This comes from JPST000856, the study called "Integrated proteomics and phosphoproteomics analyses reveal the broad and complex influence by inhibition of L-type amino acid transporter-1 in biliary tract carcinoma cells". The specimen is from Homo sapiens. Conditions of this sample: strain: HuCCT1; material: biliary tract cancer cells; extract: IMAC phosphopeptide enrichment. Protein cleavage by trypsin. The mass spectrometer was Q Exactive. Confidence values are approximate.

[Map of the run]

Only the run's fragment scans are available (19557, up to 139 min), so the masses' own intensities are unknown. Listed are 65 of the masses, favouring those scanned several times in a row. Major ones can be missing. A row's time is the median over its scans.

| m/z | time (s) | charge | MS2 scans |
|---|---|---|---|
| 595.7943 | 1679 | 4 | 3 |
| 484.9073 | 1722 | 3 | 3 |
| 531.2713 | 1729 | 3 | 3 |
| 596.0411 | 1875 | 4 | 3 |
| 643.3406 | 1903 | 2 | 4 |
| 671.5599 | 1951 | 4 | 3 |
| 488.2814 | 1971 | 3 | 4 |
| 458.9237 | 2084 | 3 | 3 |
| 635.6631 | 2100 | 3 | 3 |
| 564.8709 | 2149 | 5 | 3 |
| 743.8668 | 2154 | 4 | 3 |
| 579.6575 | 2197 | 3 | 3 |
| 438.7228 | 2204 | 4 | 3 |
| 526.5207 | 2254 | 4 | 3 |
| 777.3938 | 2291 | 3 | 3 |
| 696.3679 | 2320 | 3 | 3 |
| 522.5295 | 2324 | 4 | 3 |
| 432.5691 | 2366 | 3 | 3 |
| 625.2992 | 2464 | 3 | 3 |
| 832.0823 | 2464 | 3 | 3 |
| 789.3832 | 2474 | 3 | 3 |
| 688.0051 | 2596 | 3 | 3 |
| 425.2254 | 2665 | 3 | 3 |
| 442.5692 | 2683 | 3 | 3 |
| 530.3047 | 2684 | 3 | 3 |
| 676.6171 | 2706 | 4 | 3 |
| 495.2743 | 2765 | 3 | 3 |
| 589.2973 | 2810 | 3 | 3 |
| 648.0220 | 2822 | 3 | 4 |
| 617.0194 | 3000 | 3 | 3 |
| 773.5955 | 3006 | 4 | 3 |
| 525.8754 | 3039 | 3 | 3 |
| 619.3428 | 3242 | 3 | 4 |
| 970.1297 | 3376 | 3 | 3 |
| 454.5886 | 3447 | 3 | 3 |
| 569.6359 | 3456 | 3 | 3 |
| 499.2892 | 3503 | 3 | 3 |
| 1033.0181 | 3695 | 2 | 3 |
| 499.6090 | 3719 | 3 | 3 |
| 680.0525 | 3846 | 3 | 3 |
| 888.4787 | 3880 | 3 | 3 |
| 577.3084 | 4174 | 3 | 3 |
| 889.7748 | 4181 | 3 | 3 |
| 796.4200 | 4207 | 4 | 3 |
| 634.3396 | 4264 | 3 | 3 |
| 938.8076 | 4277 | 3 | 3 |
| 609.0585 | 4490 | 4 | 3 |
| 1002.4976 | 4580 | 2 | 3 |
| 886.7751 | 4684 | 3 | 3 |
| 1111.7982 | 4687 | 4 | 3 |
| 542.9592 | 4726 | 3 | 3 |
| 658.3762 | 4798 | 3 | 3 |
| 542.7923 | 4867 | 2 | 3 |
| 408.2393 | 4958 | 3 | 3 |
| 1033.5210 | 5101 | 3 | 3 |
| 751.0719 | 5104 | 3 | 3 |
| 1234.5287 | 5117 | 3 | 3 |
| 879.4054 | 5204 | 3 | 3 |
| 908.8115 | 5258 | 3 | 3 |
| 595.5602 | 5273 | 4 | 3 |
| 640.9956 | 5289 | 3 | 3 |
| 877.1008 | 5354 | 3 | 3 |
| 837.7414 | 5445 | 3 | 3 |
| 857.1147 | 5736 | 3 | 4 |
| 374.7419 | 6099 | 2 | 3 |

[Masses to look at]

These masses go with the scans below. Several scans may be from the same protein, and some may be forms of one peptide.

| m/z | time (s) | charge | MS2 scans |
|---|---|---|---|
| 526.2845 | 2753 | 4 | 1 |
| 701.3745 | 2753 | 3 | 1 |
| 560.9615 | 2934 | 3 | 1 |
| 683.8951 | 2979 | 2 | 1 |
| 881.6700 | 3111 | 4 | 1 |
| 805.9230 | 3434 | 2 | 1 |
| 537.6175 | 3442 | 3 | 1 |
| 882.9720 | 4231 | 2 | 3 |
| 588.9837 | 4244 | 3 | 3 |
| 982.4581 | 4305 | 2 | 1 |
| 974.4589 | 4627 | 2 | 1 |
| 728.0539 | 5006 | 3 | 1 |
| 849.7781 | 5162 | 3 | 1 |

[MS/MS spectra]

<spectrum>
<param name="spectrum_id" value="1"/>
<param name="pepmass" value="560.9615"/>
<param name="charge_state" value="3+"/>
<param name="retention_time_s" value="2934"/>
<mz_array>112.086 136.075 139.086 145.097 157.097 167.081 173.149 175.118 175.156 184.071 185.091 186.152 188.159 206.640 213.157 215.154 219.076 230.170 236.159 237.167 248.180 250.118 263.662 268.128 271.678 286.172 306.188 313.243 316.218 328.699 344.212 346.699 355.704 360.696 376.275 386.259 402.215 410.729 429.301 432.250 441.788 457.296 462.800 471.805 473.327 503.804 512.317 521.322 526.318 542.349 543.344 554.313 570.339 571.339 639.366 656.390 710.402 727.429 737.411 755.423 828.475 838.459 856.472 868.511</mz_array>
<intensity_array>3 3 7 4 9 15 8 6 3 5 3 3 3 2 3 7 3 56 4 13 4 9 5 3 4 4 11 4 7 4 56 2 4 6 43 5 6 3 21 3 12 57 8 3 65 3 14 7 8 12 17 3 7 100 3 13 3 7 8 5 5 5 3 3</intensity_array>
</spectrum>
Call: [+229.1629]-NINPSTANS[+79.9663]PK[+229.1629]
Estimated probability: 99%
Source protein: Transcriptional coactivator YAP1 (YAP1, P46937)
Assignments: 157.097 internal PS-28, 167.081 internal PS-18, 185.091 internal PS, 230.170 intact tag, 237.167 y2^2, 271.678 y3-98^2, 316.218 a1, 328.699 y4-98^2, 344.212 b1, 376.275 y1, 429.301 a2, 457.296 b2, 473.327 y2, 542.349 y3-98, 543.344 a3, 554.313 b3-17, 571.339 b3, 656.390 y4-98, 727.429 y5-98, 737.411 b5-18, 755.423 b5, 828.475 y6-98, 838.459 b6-18, 856.472 b6

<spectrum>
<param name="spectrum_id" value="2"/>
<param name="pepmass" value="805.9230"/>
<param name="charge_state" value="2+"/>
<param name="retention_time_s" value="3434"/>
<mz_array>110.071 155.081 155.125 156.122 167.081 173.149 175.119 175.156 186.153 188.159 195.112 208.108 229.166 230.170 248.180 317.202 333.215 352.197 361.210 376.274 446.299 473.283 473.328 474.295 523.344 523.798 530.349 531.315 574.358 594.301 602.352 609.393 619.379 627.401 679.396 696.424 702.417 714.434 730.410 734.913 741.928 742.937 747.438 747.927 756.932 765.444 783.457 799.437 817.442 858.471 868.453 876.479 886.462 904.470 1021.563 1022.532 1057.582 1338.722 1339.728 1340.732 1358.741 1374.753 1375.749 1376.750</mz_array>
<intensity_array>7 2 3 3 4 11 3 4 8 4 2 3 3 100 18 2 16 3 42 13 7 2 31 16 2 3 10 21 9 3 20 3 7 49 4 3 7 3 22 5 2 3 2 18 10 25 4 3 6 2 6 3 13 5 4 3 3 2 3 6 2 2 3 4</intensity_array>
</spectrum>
Call: [+229.1629]-MIGAQSS[+79.9663]PGPK[+229.1629]
Estimated probability: 95%
Close rivals: [+229.1629]-MIGAQS[+79.9663]SPGPK[+229.1629] (5%)
Same sequence; the site is what is uncertain.
Source protein: Triple functional domain protein (TRIO, O75962)
Assignments for the leading candidate: 155.081 internal PG, 230.170 intact tag, 333.215 a1, 361.210 b1, 376.274 y1, 446.299 a2, 473.328 y2, 474.295 b2, 530.349 y3, 531.315 b3, 574.358 a4, 602.352 b4, 609.393 y4-18, 627.401 y4, 696.424 y5-98, 702.417 a5, 730.410 b5, 756.932 prec-98^2, 783.457 y6-98, 799.437 b6-18, 817.442 b6, 886.462 b7-98

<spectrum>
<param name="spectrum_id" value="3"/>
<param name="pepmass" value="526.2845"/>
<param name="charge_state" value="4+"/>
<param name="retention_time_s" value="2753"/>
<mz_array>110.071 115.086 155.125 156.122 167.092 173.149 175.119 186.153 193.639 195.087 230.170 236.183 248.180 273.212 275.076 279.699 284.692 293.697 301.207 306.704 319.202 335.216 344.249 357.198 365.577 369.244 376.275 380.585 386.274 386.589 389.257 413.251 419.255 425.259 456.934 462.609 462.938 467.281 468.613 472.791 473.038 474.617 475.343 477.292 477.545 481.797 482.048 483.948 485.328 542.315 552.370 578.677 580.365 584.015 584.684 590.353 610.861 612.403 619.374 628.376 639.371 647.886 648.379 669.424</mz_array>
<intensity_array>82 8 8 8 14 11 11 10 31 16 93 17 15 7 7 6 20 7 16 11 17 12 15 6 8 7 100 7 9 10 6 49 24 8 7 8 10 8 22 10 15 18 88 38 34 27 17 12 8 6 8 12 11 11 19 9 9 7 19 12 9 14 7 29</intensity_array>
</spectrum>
Call: [+229.1629]-RLS[+79.9663]S[+79.9663]GK[+229.1629]ADGHVK[+229.1629]
Estimated probability: 99%
Source protein: Triple functional domain protein (TRIO, O75962)
Assignments: 110.071 imm H, 193.639 b1^2, 230.170 intact tag, 284.692 b3-98^2, 306.704 y3^2, 335.216 y4^2, 376.275 y1, 386.274 b1, 475.343 y2, 612.403 y3, 669.424 y4

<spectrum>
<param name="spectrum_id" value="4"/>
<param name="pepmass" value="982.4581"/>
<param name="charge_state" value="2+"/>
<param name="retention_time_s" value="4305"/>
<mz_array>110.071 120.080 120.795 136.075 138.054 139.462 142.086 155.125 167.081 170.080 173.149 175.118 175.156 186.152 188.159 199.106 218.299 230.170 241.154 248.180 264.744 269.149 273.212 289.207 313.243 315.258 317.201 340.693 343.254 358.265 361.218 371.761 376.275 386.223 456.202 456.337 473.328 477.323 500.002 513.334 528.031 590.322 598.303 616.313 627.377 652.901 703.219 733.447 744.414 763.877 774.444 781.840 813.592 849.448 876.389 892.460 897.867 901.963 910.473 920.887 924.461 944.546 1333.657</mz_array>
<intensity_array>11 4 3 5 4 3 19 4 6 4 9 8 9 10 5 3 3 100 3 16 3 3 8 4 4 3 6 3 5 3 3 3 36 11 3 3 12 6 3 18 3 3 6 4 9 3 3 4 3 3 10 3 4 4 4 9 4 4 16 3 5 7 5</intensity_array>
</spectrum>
Call: [+229.1629]-SS[+79.9663]M[+15.9949]EMEGIFNHK[+229.1629]
Estimated probability: 65%
Close rivals: [+229.1629]-SS[+79.9663]MEM[+15.9949]EGIFNHK[+229.1629] (30%)
Same sequence; the site is what is uncertain.
Source protein: Triple functional domain protein (TRIO, O75962)
Assignments for the leading candidate: 110.071 imm H, 120.080 imm F, 230.170 intact tag, 289.207 a1, 317.201 b1, 358.265 y1-18, 376.275 y1, 386.223 b2-98, 456.202 a2, 513.334 y2, 627.377 y3, 774.444 y4, 944.546 y6

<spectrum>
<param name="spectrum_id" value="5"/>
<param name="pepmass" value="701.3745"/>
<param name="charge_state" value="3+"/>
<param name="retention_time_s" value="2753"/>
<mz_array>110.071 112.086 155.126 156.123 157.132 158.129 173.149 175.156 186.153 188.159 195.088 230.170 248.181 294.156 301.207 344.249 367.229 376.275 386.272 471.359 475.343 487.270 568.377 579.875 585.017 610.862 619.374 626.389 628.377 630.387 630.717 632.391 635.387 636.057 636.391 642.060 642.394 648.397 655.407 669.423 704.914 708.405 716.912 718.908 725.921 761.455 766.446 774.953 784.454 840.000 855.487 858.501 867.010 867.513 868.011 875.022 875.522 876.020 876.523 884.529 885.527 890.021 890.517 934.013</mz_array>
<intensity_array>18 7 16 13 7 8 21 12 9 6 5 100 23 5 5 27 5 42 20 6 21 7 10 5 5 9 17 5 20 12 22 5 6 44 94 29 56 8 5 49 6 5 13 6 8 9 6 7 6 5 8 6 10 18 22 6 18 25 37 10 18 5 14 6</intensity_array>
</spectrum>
Same neutral mass as scan 3, in a different charge state and at about the same time. Recurring here: scan 3's b1, y1, y2 and y4.
Call: [+229.1629]-RLS[+79.9663]S[+79.9663]GK[+229.1629]ADGHVK[+229.1629]
Estimated probability: 99%
Source protein: Triple functional domain protein (TRIO, O75962)
Assignments: 110.071 imm H, 112.086 imm R-17, 230.170 intact tag, 376.275 y1, 386.272 b1, 471.359 a2, 475.343 y2, 568.377 b3-98, 635.387 y8^2, 669.423 y4, 766.446 y5-18, 784.454 y5, 855.487 y6

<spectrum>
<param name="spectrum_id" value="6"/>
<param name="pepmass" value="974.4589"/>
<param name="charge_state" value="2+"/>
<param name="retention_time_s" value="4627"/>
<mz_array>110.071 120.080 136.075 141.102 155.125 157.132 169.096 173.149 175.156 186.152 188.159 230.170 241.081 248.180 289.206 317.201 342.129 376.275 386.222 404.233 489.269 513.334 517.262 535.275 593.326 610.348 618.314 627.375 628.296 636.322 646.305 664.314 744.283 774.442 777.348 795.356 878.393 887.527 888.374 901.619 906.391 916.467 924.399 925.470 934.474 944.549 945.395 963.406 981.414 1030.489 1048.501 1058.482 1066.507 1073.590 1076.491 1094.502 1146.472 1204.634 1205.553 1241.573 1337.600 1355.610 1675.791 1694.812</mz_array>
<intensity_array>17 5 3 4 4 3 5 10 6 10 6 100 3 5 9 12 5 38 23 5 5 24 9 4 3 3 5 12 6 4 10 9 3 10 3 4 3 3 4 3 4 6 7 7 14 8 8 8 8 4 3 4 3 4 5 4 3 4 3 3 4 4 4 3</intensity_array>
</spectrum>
Call: [+229.1629]-SS[+79.9663]MEMEGIFNHK[+229.1629]
Estimated probability: 98%
Source protein: Triple functional domain protein (TRIO, O75962)
Assignments: 110.071 imm H, 120.080 imm F, 230.170 intact tag, 289.206 a1, 317.201 b1, 376.275 y1, 386.222 b2-98, 513.334 y2, 517.262 b3-98, 610.348 y3-17, 627.375 y3, 646.305 b4-98, 744.283 b4, 774.442 y4, 777.348 b5-98, 887.527 y5, 906.391 b6-98, 925.470 prec-98^2, 944.549 y6, 963.406 b7-98, 1073.590 y7, 1076.491 b8-98, 1204.634 y8, 1337.600 b10-98

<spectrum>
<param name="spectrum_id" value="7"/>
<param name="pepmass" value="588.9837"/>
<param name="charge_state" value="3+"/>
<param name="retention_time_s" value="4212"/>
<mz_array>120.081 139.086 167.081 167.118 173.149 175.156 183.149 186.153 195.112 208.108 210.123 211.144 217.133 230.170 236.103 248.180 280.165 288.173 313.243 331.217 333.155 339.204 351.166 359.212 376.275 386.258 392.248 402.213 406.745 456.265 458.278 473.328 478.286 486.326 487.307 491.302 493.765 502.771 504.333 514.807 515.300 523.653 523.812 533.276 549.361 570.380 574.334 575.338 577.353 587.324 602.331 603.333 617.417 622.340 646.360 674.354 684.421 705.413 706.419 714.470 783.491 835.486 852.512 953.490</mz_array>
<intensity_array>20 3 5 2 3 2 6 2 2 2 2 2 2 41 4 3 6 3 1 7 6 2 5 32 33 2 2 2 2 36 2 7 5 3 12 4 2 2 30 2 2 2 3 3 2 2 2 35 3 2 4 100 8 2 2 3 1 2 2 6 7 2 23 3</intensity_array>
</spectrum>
Call: [+229.1629]-EPFPPSS[+79.9663]PLQK[+229.1629]
Estimated probability: 98%
Source protein: Triple functional domain protein (TRIO, O75962)
Assignments: 120.081 imm F, 167.118 internal PP-28, 183.149 internal PL-28, 195.112 internal PP, 211.144 internal PL, 230.170 intact tag, 331.217 a1, 339.204 internal PLQ, 359.212 b1, 376.275 y1, 392.248 y5-98^2, 456.265 b2, 486.326 y2-18, 487.307 y2-17, 504.333 y2, 533.276 y7^2, 575.338 a3, 603.333 b3, 617.417 y3, 714.470 y4, 783.491 y5-98, 953.490 b7-98

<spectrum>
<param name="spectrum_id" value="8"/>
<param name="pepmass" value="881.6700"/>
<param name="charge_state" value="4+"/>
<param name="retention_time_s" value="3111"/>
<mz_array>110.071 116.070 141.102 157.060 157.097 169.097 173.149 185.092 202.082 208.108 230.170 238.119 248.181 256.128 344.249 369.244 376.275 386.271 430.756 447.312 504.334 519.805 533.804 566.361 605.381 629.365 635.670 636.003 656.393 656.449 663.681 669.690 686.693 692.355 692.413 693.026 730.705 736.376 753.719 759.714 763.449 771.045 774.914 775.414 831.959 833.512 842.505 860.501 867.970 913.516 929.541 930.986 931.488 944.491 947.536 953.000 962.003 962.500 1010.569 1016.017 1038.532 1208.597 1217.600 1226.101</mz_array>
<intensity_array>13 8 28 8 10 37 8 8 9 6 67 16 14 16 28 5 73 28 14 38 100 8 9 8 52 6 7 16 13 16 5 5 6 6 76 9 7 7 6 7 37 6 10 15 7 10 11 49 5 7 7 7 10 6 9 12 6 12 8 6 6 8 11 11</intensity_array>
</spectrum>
Call: no reliable match

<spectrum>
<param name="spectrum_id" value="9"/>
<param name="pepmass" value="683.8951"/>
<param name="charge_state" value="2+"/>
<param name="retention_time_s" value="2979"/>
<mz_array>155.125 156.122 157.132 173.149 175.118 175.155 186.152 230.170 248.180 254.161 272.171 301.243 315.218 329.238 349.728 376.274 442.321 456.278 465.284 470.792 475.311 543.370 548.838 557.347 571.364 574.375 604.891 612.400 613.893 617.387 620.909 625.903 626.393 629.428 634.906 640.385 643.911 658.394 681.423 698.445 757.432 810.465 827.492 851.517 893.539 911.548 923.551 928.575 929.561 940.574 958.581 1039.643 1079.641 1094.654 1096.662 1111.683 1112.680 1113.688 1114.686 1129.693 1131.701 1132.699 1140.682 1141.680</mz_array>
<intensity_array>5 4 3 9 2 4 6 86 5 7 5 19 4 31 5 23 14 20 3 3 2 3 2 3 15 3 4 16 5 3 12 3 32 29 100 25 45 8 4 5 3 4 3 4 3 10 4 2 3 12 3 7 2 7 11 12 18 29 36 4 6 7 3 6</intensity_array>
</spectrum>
Call: [+229.1629]-VLES[+79.9663]PRK[+229.1629]
Estimated probability: 99%
Source protein: Triple functional domain protein (TRIO, O75962)
Assignments: 230.170 intact tag, 301.243 a1, 329.238 b1, 349.728 y4-98^2, 376.274 y1, 442.321 b2, 470.792 y6-98^2, 543.370 a3, 571.364 b3, 612.400 y3-17, 629.428 y3, 634.906 prec-98^2, 640.385 b4-98, 698.445 y4-98, 827.492 y5-98, 893.539 b6-98, 940.574 y6-98

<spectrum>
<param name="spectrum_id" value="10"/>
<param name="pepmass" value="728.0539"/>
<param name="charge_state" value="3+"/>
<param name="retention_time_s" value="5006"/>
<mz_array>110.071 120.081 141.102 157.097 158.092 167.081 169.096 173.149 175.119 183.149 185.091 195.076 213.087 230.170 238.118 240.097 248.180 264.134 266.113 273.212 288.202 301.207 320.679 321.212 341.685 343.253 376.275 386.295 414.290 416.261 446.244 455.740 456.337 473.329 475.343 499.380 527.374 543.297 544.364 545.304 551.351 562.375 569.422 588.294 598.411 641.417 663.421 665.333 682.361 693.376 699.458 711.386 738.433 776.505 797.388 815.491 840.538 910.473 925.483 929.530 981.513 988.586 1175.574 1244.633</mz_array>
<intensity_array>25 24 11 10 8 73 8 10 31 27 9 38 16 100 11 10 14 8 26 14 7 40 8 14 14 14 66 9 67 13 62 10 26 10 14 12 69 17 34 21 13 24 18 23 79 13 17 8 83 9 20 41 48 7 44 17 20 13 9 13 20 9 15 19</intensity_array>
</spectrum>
Call: [+229.1629]-ALIAQ[+0.9840]LPS[+79.9663]PAIDHEQLR
Estimated probability: 80%
Close rivals: [+229.1629]-ALIAQLPS[+79.9663]PAIDHEQLR with an M+1 precursor (5%)
A deamidated peptide is hard to tell from a heavier isotope of the unmodified one.
Source protein: Microtubule-actin cross-linking factor 1, isoforms 1/2/3/4/5 (MACF1, Q9UPN3)
Assignments for the leading candidate: 110.071 imm H, 158.092 y1-17, 175.119 y1, 230.170 intact tag, 273.212 a1, 288.202 y2, 301.207 b1, 341.685 y5^2, 386.295 a2, 414.290 b2, 416.261 y3, 455.740 y7^2, 499.380 a3, 527.374 b3, 545.304 y4, 598.411 b4, 665.333 y5-17, 682.361 y5, 797.388 y6, 840.538 b6, 910.473 y7, 981.513 y8, 1244.633 y11-98

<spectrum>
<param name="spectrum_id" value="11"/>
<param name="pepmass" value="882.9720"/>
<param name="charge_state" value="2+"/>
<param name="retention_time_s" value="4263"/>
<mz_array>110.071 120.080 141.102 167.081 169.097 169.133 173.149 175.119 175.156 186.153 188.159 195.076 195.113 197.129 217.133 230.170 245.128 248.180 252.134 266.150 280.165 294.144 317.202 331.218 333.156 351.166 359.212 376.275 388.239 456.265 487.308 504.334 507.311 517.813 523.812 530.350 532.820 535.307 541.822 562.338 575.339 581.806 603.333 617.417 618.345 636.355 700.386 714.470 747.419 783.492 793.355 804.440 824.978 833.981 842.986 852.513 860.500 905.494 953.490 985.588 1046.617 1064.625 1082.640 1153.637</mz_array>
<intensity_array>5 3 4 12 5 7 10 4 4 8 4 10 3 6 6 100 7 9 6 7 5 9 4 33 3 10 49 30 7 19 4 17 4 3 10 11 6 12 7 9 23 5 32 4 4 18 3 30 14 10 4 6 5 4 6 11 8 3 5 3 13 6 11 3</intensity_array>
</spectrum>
Same neutral mass as scan 7, at another charge. The peaks in common include scan 7's b1, b2, b3, y1, y2, y3 and y4.
Call: [+229.1629]-EPFPPSS[+79.9663]PLQK[+229.1629]
Estimated probability: 95%
Source protein: Triple functional domain protein (TRIO, O75962)
Assignments: 120.080 imm F, 195.113 internal PP, 217.133 internal PF-28, 230.170 intact tag, 245.128 internal PF, 331.218 a1, 359.212 b1, 376.275 y1, 456.265 b2, 487.308 y2-17, 504.334 y2, 532.820 y8-98^2, 575.339 a3, 581.806 y8^2, 603.333 b3, 617.417 y3, 700.386 b4, 714.470 y4, 783.492 y5-98, 833.981 prec-98^2, 953.490 b7-98, 1064.625 y8-98

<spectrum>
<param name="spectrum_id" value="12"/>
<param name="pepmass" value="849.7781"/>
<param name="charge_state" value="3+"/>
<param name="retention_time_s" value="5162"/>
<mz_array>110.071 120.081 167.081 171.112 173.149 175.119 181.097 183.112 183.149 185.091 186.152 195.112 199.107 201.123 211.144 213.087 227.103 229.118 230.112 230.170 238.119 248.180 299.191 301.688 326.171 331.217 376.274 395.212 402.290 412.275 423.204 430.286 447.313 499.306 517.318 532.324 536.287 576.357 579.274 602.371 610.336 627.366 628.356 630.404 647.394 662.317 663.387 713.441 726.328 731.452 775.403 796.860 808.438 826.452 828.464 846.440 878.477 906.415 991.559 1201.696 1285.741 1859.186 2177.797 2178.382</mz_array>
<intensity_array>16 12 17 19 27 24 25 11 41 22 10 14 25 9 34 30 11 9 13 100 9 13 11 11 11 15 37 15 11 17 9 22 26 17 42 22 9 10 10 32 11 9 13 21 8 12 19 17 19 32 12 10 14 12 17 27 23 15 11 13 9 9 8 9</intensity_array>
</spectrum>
Call: [+229.1629]-SLSQPT[+79.9663]PPPMPILSQSEAK[+229.1629] with an M+1 precursor
Estimated probability: 55%
Close rivals: [+229.1629]-SLSQ[+0.9840]PT[+79.9663]PPPMPILSQSEAK[+229.1629] (30%); [+229.1629]-S[+79.9663]LSQPTPPPMPILSQSEAK[+229.1629] with an M+1 precursor (10%)
Source protein: Microtubule-actin cross-linking factor 1, isoforms 1/2/3/4/5 (MACF1, Q9UPN3)
Assignments for the leading candidate: 230.170 intact tag, 376.274 y1, 402.290 a2, 412.275 b2-18, 423.204 internal PPPM, 430.286 b2, 447.313 y2, 499.306 b3-18, 517.318 b3, 536.287 internal PPMPI, 576.357 y3, 627.366 b4-18, 628.356 b4-17, 663.387 y4, 878.477 y6, 906.415 b6-17, 991.559 y7, 1201.696 y9

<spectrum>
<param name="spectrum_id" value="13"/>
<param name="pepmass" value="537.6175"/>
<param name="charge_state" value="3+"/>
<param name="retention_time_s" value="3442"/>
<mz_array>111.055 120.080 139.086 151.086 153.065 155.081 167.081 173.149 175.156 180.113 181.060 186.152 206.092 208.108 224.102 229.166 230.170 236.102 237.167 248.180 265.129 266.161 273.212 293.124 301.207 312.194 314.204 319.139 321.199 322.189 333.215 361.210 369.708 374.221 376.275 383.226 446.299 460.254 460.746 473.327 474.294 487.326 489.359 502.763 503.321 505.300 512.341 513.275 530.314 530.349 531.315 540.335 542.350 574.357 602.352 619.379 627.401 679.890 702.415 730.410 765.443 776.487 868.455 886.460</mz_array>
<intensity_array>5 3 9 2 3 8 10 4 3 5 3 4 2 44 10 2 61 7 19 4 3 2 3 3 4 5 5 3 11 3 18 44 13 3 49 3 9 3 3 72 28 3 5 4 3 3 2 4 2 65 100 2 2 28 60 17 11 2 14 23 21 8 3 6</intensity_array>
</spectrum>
The same neutral mass as scan 2, at another charge and at about the same time. Shared peaks include that scan's b2, b3, b4, b5, y1, y2, y3 and y4.
Call: [+229.1629]-MIGAQSS[+79.9663]PGPK[+229.1629]
Estimated probability: 60%
Close rivals: [+229.1629]-MIGAQS[+79.9663]SPGPK[+229.1629] (40%)
Same sequence; the site is what is uncertain.
Source protein: Triple functional domain protein (TRIO, O75962)
Assignments for the leading candidate: 155.081 internal PG, 230.170 intact tag, 237.167 y2^2, 314.204 y4^2, 333.215 a1, 361.210 b1, 376.275 y1, 446.299 a2, 473.327 y2, 474.294 b2, 503.321 a3, 512.341 y3-18, 530.349 y3, 531.315 b3, 574.357 a4, 602.352 b4, 627.401 y4, 702.415 a5, 730.410 b5, 886.460 b7-98

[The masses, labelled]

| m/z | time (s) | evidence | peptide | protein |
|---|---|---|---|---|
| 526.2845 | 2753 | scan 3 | [+229.1629]-RLS[+79.9663]S[+79.9663]GK[+229.1629]ADGHVK[+229.1629] | TRIO |
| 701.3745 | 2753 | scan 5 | [+229.1629]-RLS[+79.9663]S[+79.9663]GK[+229.1629]ADGHVK[+229.1629] | TRIO |
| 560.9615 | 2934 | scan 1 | [+229.1629]-NINPSTANS[+79.9663]PK[+229.1629] | YAP1 |
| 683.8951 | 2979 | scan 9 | [+229.1629]-VLES[+79.9663]PRK[+229.1629] | TRIO |
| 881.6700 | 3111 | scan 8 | unknown | - |
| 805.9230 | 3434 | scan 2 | [+229.1629]-MIGAQSS[+79.9663]PGPK[+229.1629] (site uncertain) | TRIO |
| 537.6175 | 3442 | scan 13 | [+229.1629]-MIGAQSS[+79.9663]PGPK[+229.1629] (site uncertain) | TRIO |
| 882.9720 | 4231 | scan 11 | [+229.1629]-EPFPPSS[+79.9663]PLQK[+229.1629] | TRIO |
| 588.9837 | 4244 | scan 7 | [+229.1629]-EPFPPSS[+79.9663]PLQK[+229.1629] | TRIO |
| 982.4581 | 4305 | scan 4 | [+229.1629]-SS[+79.9663]M[+15.9949]EMEGIFNHK[+229.1629] (site uncertain) | TRIO |
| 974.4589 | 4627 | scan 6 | [+229.1629]-SS[+79.9663]MEMEGIFNHK[+229.1629] | TRIO |
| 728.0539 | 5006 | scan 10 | [+229.1629]-ALIAQ[+0.9840]LPS[+79.9663]PAIDHEQLR (uncertain) | MACF1 |
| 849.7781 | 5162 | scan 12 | [+229.1629]-SLSQPT[+79.9663]PPPMPILSQSEAK[+229.1629] with an M+1 precursor (modification uncertain) | MACF1 |

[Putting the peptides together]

- Scans 2, 3, 4, 5, 6, 7, 9, 11 and 13: 5 peptides of Triple functional domain protein (TRIO, O75962). These scans cover residues 1723-1734, 1757-1767, 1783-1794, 2414-2420 and 2471-2481 of its 3097 residues.
- Scans 10 and 12: 2 peptides of Microtubule-actin cross-linking factor 1, isoforms 1/2/3/4/5 (MACF1, Q9UPN3). These scans cover residues 5801-5817 and 6967-6985 of its 7388 residues.